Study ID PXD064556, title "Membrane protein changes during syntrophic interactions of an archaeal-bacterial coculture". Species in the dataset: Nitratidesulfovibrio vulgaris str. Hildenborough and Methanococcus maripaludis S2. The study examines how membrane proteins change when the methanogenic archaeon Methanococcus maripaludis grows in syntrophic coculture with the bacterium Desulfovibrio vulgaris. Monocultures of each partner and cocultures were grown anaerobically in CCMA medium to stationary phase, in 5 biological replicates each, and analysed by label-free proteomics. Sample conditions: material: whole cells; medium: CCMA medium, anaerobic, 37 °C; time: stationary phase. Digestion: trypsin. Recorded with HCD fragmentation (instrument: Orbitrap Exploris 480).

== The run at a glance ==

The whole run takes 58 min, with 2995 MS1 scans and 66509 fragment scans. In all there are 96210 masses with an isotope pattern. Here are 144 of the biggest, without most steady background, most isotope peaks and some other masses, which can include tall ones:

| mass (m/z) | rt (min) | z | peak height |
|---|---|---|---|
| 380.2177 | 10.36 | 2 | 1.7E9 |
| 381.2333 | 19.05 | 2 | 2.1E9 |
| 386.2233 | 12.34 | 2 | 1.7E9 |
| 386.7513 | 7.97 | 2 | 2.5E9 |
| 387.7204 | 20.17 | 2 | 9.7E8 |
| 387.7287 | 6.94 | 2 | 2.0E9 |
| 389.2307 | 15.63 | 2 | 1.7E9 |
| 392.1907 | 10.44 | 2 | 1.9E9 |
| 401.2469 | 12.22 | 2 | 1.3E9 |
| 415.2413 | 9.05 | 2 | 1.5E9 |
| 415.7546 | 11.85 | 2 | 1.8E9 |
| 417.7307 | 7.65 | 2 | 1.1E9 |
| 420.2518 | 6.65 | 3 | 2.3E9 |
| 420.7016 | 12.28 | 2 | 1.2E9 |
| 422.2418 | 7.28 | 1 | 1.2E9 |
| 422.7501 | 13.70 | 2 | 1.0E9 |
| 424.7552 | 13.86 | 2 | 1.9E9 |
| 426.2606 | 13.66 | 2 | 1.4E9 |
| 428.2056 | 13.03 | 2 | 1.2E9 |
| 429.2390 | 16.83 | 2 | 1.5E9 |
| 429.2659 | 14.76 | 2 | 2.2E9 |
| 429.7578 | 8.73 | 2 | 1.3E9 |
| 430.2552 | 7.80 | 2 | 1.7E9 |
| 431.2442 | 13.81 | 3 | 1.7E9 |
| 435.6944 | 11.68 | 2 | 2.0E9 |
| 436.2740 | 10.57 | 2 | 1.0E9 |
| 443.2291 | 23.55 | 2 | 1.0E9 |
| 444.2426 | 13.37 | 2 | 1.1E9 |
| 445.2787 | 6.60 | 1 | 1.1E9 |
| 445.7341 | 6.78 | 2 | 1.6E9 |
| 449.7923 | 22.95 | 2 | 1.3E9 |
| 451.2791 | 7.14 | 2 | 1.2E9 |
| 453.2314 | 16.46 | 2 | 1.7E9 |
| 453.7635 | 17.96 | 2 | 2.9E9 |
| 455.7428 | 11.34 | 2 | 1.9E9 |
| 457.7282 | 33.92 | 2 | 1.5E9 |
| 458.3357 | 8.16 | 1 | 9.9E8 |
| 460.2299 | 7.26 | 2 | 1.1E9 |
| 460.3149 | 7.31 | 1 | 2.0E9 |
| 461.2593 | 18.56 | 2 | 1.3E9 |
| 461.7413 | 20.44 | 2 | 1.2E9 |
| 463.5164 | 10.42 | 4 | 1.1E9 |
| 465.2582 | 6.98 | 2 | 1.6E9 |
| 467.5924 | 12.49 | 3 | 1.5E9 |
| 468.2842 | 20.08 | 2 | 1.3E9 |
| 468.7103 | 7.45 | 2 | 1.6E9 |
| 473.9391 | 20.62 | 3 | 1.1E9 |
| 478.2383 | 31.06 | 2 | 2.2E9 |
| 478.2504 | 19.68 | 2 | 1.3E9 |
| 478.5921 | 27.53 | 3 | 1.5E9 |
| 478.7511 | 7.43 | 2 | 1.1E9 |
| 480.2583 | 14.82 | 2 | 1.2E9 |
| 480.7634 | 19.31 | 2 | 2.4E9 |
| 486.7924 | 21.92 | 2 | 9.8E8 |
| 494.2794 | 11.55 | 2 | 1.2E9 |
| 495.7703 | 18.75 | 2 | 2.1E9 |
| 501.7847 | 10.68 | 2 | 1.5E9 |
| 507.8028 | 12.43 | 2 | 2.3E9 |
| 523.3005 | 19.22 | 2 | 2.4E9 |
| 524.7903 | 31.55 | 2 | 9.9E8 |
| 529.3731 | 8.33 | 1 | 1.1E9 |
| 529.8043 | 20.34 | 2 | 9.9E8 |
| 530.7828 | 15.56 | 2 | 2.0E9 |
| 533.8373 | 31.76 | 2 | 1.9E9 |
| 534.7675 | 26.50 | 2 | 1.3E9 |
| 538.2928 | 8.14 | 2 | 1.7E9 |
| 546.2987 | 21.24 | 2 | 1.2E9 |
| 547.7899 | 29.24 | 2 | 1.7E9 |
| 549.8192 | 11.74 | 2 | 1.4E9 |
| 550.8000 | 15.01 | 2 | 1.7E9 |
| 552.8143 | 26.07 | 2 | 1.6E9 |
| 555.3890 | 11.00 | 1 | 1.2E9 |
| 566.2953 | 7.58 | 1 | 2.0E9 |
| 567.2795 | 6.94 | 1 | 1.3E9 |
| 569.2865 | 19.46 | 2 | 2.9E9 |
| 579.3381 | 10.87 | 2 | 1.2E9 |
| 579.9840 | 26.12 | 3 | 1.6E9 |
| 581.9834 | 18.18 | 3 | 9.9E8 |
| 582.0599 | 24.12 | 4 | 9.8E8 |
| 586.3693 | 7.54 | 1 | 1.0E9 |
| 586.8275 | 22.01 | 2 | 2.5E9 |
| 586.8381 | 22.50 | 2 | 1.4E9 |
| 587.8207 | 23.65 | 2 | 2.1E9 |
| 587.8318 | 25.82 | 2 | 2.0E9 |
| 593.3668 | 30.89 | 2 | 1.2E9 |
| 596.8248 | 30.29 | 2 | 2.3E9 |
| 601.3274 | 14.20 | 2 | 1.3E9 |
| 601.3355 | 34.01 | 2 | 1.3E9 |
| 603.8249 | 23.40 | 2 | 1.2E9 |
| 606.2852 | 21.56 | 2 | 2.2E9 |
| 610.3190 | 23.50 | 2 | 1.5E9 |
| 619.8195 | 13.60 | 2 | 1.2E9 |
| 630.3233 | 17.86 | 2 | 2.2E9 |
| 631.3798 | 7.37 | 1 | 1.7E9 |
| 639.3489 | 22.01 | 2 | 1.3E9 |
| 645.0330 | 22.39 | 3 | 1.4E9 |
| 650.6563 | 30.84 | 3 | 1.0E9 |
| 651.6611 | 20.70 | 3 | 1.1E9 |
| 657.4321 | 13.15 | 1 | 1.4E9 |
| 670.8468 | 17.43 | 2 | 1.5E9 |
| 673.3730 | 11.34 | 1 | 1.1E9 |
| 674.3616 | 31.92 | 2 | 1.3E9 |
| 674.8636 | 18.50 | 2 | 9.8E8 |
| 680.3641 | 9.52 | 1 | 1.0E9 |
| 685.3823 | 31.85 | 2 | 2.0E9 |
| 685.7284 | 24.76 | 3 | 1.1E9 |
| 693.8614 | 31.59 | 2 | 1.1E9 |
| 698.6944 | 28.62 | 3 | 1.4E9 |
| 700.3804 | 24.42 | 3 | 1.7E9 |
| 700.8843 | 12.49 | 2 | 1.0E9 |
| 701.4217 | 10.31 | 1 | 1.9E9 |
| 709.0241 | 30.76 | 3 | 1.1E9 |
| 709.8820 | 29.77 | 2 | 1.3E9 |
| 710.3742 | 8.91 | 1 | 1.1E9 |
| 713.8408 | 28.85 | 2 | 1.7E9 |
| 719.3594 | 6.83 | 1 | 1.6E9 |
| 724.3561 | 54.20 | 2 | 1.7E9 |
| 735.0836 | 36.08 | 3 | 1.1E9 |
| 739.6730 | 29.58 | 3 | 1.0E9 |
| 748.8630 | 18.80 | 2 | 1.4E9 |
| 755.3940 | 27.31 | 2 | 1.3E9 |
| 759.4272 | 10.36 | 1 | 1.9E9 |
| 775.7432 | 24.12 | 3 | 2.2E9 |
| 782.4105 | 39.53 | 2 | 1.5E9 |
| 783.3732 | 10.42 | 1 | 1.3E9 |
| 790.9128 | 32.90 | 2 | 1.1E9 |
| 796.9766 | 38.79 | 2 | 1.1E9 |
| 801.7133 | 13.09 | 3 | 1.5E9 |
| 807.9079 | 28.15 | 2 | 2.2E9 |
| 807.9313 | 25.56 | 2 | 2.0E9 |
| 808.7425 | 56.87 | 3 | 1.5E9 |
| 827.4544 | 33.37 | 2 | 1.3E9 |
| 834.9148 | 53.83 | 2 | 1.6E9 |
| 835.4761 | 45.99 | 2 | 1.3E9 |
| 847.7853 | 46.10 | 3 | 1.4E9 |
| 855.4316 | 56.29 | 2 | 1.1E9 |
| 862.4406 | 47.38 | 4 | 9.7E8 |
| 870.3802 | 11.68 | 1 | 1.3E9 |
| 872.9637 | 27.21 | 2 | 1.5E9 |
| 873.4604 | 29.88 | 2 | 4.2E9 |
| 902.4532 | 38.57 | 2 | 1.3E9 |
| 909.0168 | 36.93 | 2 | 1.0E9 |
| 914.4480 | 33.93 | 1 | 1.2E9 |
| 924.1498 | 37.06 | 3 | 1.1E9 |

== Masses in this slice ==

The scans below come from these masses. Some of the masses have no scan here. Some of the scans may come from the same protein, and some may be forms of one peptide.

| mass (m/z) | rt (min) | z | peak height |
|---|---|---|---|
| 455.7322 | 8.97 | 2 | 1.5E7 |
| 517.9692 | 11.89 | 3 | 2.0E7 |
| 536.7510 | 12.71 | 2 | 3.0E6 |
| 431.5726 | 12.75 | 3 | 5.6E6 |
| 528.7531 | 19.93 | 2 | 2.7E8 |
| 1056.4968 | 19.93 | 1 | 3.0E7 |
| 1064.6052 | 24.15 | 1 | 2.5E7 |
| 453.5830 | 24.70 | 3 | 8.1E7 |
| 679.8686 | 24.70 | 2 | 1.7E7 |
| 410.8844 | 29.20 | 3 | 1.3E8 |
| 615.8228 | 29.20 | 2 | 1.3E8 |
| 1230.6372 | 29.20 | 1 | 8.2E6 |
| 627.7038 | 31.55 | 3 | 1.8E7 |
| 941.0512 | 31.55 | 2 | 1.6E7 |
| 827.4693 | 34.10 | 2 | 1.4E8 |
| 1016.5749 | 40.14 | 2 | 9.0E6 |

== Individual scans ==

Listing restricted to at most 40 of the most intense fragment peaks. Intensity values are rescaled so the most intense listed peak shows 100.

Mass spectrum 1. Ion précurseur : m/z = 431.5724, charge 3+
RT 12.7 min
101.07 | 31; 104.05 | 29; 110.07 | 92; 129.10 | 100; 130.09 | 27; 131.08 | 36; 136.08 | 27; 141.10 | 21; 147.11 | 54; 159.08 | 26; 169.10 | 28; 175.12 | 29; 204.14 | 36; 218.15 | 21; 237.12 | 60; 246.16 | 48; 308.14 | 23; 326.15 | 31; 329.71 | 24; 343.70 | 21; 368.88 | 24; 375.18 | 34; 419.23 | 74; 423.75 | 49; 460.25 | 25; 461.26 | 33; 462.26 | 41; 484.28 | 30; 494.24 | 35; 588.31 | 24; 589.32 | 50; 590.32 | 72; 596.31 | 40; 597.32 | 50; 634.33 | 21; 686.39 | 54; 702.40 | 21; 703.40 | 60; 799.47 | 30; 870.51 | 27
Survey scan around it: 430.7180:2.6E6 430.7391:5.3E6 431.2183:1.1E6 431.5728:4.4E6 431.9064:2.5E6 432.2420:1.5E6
Marked peaks:
m/z 147.11: y1 +K
m/z 419.23: y4 +GSQ
m/z 686.39: y7 +AT[-18.0106]L
m/z 343.70: y7²⁺
m/z 799.47: y8 +I
m/z 870.51: y9 +A
m/z 484.28: y10²⁺ +P
m/z 368.88: y11³⁺ +H
m/z 326.15: b3 +TSH
m/z 494.24: b5 +PA
m/z 129.10: y1-H2O
m/z 130.09: y1-NH3
m/z 308.14: b3-H2O
m/z 589.32: b6-H2O
m/z 101.07: immonium Q
m/z 110.07: immonium H
Top hit: TSHPAIAT[-18.0106]LGSQK (very likely, 85%)

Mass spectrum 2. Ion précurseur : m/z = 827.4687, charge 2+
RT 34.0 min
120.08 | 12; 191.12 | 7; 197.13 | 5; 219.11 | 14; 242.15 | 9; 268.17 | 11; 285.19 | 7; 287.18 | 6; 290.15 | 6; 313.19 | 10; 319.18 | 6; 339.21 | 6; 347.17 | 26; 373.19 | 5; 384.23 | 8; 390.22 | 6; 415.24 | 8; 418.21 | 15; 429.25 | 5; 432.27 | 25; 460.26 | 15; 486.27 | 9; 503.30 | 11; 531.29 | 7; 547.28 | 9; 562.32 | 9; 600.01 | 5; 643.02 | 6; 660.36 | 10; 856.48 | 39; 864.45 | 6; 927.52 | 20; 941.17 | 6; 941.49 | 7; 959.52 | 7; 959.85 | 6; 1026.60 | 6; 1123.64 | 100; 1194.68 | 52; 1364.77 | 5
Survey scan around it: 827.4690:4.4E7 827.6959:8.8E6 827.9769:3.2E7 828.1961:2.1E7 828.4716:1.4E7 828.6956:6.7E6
Marked peaks:
m/z 547.28: y5
m/z 660.36: y6 +I
m/z 856.48: y8 +PV
m/z 927.52: y9 +A
m/z 1026.60: y10 +V
m/z 1123.64: y11 +P
m/z 562.32: y11²⁺
m/z 1194.68: y12 +A
m/z 1364.77: y14 +GI
m/z 219.11: b2 +FA
m/z 290.15: b3 +A
m/z 347.17: b4 +G
m/z 460.26: b5 +I
m/z 531.29: b6 +A
m/z 191.12: a2
m/z 319.18: a4
m/z 432.27: a5
m/z 503.30: a6
m/z 197.13: int. PV
m/z 242.15: int. AGI
m/z 268.17: int. APV
m/z 313.19: int. AAGI
m/z 339.21: int. GIAP
m/z 120.08: immonium F
Top hit: FAAGIAPVAPVIGDDLK (near certain, 99%)

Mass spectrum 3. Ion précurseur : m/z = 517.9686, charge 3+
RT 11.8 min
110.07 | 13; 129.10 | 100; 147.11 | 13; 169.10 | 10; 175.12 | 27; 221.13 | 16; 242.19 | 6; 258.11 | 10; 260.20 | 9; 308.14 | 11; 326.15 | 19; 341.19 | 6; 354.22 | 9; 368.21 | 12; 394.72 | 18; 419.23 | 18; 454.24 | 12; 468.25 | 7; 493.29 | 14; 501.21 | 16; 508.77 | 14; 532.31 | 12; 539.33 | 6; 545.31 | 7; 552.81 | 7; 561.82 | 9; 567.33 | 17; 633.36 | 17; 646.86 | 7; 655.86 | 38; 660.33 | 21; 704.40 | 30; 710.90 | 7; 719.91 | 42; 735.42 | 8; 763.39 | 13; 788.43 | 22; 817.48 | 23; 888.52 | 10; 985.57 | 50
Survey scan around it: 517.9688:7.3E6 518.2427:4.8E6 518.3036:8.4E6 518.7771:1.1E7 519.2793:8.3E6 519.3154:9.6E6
Marked peaks:
m/z 147.11: y1 +K
m/z 419.23: y4 +GSQ
m/z 532.31: y5 +L
m/z 633.36: y6 +T
m/z 704.40: y7 +A
m/z 817.48: y8 +I
m/z 888.52: y9 +A
m/z 985.57: y10 +P
m/z 493.29: y10²⁺
m/z 561.82: y11²⁺ +H
m/z 655.86: y13²⁺ +TS
m/z 719.91: y14²⁺ +K
m/z 242.19: b2 +IK
m/z 567.33: b5 +TSH
m/z 735.42: b7 +PA
m/z 368.21: b7²⁺
m/z 129.10: y1-H2O
m/z 552.81: y11-H2O²⁺
m/z 646.86: y13-H2O²⁺
m/z 710.90: y14-H2O²⁺
m/z 539.33: a5
m/z 169.10: int. PA
m/z 308.14: int. TSH-H2O
m/z 326.15: int. TSH
m/z 454.24: int. KTSH
m/z 110.07: immonium H
Top hit: IKTSHPAIATLGSQK (near certain, 99%)

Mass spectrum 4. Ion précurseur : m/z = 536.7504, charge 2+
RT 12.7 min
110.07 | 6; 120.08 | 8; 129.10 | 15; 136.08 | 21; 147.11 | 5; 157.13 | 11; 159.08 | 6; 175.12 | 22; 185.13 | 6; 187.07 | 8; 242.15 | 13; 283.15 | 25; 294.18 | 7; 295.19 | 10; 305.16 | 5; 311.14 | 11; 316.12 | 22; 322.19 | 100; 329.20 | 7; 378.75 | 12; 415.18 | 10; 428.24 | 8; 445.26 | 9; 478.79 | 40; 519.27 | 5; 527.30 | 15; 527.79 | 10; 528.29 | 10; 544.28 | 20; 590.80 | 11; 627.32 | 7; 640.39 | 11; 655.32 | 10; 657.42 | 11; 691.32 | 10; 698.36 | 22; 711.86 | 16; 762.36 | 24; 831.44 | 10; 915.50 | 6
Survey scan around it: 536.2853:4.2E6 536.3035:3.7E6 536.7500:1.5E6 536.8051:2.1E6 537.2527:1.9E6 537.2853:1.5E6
Marked peaks:
m/z 175.12: y1 +R
m/z 691.32: y7
m/z 762.36: y8 +A
m/z 311.14: b2 +YF
m/z 627.32: y7-CH4SO
m/z 698.36: y8-CH4SO
m/z 283.15: a2
m/z 120.08: immonium F
m/z 136.08: immonium Y
Top hit: YFAM[+15.9949]GSGPAR (very likely, 90%)
Probably mixed in: DAEVLVGGRR (2+, m/z 536.30): b2 187.07, b3 316.12, b4 415.18, y4 445.26, y6 657.42

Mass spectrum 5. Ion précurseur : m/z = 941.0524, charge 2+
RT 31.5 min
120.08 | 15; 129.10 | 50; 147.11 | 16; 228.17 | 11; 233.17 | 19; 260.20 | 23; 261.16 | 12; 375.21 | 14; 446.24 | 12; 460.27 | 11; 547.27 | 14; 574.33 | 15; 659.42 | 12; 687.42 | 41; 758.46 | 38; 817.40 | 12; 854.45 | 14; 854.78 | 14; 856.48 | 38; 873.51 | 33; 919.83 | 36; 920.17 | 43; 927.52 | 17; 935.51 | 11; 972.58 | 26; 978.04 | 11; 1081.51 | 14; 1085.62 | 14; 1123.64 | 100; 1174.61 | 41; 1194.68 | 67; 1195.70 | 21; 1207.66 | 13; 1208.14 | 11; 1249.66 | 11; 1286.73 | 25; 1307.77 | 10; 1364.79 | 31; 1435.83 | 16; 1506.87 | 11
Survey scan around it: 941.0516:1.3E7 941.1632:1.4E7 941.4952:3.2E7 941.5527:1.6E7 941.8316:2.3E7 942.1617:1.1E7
Against scan 2, the neutral mass is about 227.17 Da heavier. Recurring here: scan 2's y5, y8, y9, y11, y12 and y14. Shifted by that mass: scan 2's b5 to 687.42 (b7 here), b6 to 758.46 (b8 here).
Marked peaks:
m/z 147.11: y1 +K
m/z 260.20: y2 +L
m/z 547.27: y5 +GDD
m/z 856.48: y8 +PVI
m/z 927.52: y9 +A
m/z 1123.64: y11 +PV
m/z 1194.68: y12 +A
m/z 1307.77: y13 +I
m/z 1364.79: y14 +G
m/z 1435.83: y15 +A
m/z 228.17: b2 +VK
m/z 687.42: b7
m/z 758.46: b8 +A
m/z 1506.87: b16
m/z 129.10: y1-H2O
m/z 659.42: a7
m/z 120.08: immonium F
Top hit: VKFAAGIAPVAPVIGDDLK (near certain, 99%)

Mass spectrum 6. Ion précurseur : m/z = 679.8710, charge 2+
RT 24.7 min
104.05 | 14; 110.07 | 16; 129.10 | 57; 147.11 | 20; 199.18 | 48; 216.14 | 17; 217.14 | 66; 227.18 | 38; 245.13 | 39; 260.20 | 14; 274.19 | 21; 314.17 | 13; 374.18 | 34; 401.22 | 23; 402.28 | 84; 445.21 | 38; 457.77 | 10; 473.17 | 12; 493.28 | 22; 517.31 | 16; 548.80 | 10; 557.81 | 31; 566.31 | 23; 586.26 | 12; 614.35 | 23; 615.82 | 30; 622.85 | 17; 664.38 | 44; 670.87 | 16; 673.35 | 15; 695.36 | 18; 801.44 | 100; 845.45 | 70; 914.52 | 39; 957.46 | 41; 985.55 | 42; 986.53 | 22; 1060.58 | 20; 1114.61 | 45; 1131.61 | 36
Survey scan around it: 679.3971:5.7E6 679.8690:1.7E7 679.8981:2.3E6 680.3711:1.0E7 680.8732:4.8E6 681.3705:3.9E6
Marked peaks:
m/z 147.11: y1 +K
m/z 402.28: y3 +VR
m/z 517.31: y4 +D
m/z 664.38: y5 +F
m/z 801.44: y6 +H
m/z 401.22: y6²⁺
m/z 914.52: y7 +L
m/z 457.77: y7²⁺
m/z 493.28: y8²⁺ +A
m/z 1114.61: y9 +E
m/z 557.81: y9²⁺
m/z 614.35: y10²⁺ +L
m/z 245.13: b2 +ML
m/z 374.18: b3 +E
m/z 445.21: b4 +A
m/z 695.36: b6 +LH
m/z 957.46: b8 +FD
m/z 129.10: y1-H2O
m/z 548.80: y9-H2O²⁺
m/z 217.14: a2
m/z 670.87: precursor-H2O²⁺
m/z 314.17: int. LEA
m/z 104.05: immonium M
m/z 110.07: immonium H
Top hit: MLEALHFDVRK (near certain, 99%)

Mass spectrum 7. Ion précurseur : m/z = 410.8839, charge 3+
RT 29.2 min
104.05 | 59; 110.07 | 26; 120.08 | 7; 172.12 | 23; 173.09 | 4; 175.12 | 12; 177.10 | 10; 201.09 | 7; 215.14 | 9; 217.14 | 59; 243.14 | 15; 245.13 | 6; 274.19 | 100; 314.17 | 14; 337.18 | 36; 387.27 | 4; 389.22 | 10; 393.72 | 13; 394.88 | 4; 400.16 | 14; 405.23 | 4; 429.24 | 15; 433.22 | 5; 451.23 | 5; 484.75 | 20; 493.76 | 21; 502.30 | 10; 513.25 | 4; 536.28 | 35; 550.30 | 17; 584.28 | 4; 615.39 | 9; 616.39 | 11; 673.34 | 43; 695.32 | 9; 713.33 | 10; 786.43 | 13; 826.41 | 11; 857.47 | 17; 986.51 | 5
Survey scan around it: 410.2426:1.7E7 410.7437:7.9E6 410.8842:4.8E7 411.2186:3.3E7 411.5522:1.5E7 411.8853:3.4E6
Against scan 6, this peptide measures about 128.10 Da lighter. Shared peaks include that scan's b2. Shifted by that mass, divided by the ion's charge: that scan's y3 to 274.19 (y2 here), y4 to 389.22 (y3 here), y5 to 536.28 (y4 here), y6 to 673.34 (y5 here), y6²⁺ to 337.18 (y5²⁺ here).
Marked peaks:
m/z 175.12: y1 +R
m/z 274.19: y2 +V
m/z 389.22: y3 +D
m/z 536.28: y4 +F
m/z 673.34: y5 +H
m/z 337.18: y5²⁺
m/z 786.43: y6 +L
m/z 393.72: y6²⁺
m/z 857.47: y7 +A
m/z 429.24: y7²⁺
m/z 986.51: y8 +E
m/z 493.76: y8²⁺
m/z 550.30: y9²⁺ +L
m/z 245.13: b2 +ML
m/z 484.75: y8-H2O²⁺
m/z 217.14: a2
m/z 173.09: int. EA-CO
m/z 201.09: int. EA
m/z 215.14: int. LE-CO
m/z 243.14: int. LE
m/z 314.17: int. LEA
m/z 400.16: int. HFD
m/z 451.23: int. EALH
m/z 513.25: int. LHFD
m/z 104.05: immonium M
m/z 110.07: immonium H
m/z 120.08: immonium F
Top hit: MLEALHFDVR (near certain, 99%)

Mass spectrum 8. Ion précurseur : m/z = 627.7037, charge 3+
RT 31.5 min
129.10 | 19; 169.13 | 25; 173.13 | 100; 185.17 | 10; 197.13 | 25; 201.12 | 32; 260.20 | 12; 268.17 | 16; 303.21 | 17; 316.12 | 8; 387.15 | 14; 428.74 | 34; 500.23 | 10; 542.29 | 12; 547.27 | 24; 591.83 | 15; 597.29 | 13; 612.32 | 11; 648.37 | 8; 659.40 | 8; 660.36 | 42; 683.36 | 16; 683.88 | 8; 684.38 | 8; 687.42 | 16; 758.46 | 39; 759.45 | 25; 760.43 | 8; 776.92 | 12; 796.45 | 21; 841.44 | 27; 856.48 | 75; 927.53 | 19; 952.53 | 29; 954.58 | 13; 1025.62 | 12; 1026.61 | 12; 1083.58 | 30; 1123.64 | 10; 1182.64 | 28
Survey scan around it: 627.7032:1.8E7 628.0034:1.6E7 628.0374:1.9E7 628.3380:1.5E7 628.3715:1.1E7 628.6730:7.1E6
Same neutral mass as scan 5, at another charge and at about the same time. Shared peaks include scan 5's b7, b8, y2, y5, y8, y9 and y11.
Marked peaks:
m/z 260.20: y2 +LK
m/z 547.27: y5 +GDD
m/z 660.36: y6 +I
m/z 856.48: y8 +PV
m/z 428.74: y8²⁺
m/z 927.53: y9 +A
m/z 1123.64: y11 +PV
m/z 687.42: b7
m/z 758.46: b8 +A
m/z 954.58: b10 +PV
m/z 1025.62: b11 +A
m/z 129.10: y1-H2O
m/z 659.40: b14-NH3²⁺
m/z 268.17: int. APV
m/z 597.29: int. PVIGDD
Top hit: VKFAAGIAPVAPVIGDDLK (very likely, 90%)
Probably mixed in: TVEDAAIVMGVIAGHDKR (3+, m/z 628.01): b2 201.12, y2 303.21, y5 612.32, y6 683.36, y7 796.45, y9 952.53, y10 1083.58, y11 1182.64

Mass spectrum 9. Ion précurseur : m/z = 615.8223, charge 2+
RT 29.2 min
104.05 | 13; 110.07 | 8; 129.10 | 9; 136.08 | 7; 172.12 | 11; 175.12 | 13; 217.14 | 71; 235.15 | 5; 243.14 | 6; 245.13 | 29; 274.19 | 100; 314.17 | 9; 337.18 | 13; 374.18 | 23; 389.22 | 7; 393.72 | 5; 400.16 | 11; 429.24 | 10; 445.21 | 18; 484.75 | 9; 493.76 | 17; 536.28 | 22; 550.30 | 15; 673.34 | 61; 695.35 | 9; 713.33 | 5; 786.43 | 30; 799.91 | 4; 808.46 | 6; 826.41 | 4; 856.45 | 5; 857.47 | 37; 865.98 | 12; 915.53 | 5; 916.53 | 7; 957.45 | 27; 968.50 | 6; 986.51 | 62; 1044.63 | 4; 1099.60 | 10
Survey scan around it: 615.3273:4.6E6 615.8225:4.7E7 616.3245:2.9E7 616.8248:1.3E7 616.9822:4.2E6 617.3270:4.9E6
The same neutral mass as scan 7, in a different charge state and at about the same time. Recurring here: that scan's y5²⁺, y6, y6²⁺, y7, y7²⁺, y8, y8²⁺ and y9²⁺.
Marked peaks:
m/z 175.12: y1 +R
m/z 274.19: y2 +V
m/z 389.22: y3 +D
m/z 536.28: y4 +F
m/z 673.34: y5 +H
m/z 337.18: y5²⁺
m/z 786.43: y6 +L
m/z 393.72: y6²⁺
m/z 857.47: y7 +A
m/z 429.24: y7²⁺
m/z 986.51: y8 +E
m/z 493.76: y8²⁺
m/z 1099.60: y9 +L
m/z 550.30: y9²⁺
m/z 245.13: b2 +ML
m/z 374.18: b3 +E
m/z 445.21: b4 +A
m/z 957.45: b8
m/z 968.50: y8-H2O
m/z 484.75: y8-H2O²⁺
m/z 217.14: a2
m/z 243.14: int. LE
m/z 314.17: int. LEA
m/z 400.16: int. HFD
m/z 104.05: immonium M
m/z 110.07: immonium H
Top hit: MLEALHFDVR (near certain, 99%)

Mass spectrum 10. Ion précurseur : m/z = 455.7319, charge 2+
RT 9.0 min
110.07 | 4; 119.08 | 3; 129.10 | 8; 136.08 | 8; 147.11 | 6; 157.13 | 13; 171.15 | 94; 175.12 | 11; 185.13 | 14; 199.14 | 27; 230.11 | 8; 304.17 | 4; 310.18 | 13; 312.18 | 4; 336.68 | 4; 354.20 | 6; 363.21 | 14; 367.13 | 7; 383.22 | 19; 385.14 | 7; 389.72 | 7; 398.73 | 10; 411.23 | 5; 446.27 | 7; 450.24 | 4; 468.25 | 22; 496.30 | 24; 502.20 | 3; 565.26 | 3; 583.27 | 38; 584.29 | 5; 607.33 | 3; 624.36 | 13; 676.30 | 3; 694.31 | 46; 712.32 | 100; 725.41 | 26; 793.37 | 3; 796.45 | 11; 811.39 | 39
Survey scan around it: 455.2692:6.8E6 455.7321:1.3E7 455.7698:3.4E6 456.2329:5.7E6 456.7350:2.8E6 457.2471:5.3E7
Marked peaks:
m/z 147.11: y1 +K
m/z 310.18: y2 +Y
m/z 411.23: y3 +T
m/z 468.25: y4 +G
m/z 583.27: y5 +N[+0.9840]
m/z 712.32: y6 +E
m/z 811.39: y7 +V
m/z 199.14: b2 +VV
m/z 129.10: y1-H2O
m/z 450.24: y4-H2O
m/z 565.26: y5-H2O
m/z 694.31: y6-H2O
m/z 793.37: y7-H2O
m/z 171.15: a2
m/z 136.08: immonium Y
Top hit: VVEN[+0.9840]GTYK (near certain, 99%)

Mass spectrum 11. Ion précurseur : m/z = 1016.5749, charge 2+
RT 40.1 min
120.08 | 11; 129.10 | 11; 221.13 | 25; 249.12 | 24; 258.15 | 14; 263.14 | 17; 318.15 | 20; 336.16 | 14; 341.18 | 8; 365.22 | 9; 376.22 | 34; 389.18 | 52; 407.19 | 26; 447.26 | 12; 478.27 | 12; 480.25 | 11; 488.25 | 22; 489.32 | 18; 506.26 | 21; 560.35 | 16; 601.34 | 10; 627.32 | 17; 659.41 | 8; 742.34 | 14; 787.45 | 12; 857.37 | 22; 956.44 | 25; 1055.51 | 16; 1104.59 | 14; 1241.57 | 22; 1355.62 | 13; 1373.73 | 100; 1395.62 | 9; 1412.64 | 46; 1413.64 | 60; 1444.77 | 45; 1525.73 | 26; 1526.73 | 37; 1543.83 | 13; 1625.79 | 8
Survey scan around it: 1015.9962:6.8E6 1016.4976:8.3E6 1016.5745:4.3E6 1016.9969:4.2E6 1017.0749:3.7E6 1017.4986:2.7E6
Marked peaks:
m/z 787.45: y8
m/z 1104.59: y11 +SMV
m/z 1444.77: y15
m/z 1543.83: y16 +V
m/z 263.14: b2 +VY
m/z 376.22: b3 +L
m/z 659.41: b6 +LVA
m/z 258.15: int. ISG
m/z 341.18: int. APTA
m/z 389.18: int. ASMV
Top hit: VYLLVAPTASMVGAVQISGR (very likely, 90%)
Probably mixed in: TFSAVLGNGEVVDDFDFAK (2+, m/z 1015.99): b2 249.12, b3 336.16, y3 365.22, b4 407.19, y4 480.25, b5 506.26, y5 627.32, y6 742.34, y7 857.37, y8 956.44, y9 1055.51, y11 1241.57, y12 1355.62, y13 1412.64, y14 1525.73

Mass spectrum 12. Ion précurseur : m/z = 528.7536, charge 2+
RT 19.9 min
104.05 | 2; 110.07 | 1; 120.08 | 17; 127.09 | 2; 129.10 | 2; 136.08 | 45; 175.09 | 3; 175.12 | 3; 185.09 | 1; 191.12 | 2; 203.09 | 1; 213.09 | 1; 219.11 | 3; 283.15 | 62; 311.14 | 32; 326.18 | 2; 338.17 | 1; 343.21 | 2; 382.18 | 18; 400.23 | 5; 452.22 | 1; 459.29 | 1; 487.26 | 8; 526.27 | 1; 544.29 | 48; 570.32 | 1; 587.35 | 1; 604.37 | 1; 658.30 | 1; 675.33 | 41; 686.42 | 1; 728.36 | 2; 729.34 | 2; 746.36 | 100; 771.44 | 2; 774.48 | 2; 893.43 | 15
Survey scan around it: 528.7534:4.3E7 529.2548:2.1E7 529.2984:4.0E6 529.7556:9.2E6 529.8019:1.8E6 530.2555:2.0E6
Compared with scan 4, this peptide measures about 15.99 Da lighter. Recurring here: that scan's b2 and y1. Shifted by that mass: scan 4's y7 to 675.33, y8 to 746.36.
Marked peaks:
m/z 175.12: y1 +R
m/z 343.21: y3 +PA
m/z 400.23: y4 +G
m/z 487.26: y5 +S
m/z 544.29: y6 +G
m/z 675.33: y7 +M
m/z 338.17: y7²⁺
m/z 746.36: y8 +A
m/z 893.43: y9 +F
m/z 311.14: b2 +YF
m/z 382.18: b3 +A
m/z 326.18: y3-NH3
m/z 526.27: y6-H2O
m/z 658.30: y7-NH3
m/z 728.36: y8-H2O
m/z 729.34: y8-NH3
m/z 283.15: a2
m/z 175.09: int. AM-CO
m/z 191.12: int. FA-CO
m/z 203.09: int. AM
m/z 219.11: int. FA
m/z 104.05: immonium M
m/z 120.08: immonium F
m/z 136.08: immonium Y
Top hit: YFAMGSGPAR (near certain, 99%)

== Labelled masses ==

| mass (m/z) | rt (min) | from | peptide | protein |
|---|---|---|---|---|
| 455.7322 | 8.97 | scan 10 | VVEN[+0.9840]GTYK | mch |
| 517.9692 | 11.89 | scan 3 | IKTSHPAIATLGSQK | mch |
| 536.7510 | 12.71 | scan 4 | YFAM[+15.9949]GSGPAR | mch |
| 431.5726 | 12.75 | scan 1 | TSHPAIAT[-18.0106]LGSQK | mch |
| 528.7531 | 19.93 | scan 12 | YFAMGSGPAR | mch |
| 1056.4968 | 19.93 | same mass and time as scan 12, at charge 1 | YFAMGSGPAR | mch |
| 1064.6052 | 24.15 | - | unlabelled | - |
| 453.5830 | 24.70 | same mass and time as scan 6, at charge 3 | MLEALHFDVRK | mch |
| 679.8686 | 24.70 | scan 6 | MLEALHFDVRK | mch |
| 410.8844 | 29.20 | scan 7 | MLEALHFDVR | mch |
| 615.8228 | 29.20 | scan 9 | MLEALHFDVR | mch |
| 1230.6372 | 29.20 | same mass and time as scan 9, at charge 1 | MLEALHFDVR | mch |
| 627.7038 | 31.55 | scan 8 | VKFAAGIAPVAPVIGDDLK | mch |
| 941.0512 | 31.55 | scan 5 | VKFAAGIAPVAPVIGDDLK | mch |
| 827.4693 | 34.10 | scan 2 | FAAGIAPVAPVIGDDLK | mch |
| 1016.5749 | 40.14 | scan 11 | VYLLVAPTASMVGAVQISGR | mch |

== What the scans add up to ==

- Scans 1, 2, 3, 4, 5, 6, 7, 8, 9, 10, 11 and 12: 9 peptides of Methenyltetrahydromethanopterin cyclohydrolase (mch, Q6LY02, Methanococcus maripaludis). These scans cover residues 82-96, 106-115 and 166-223 of its 323 residues.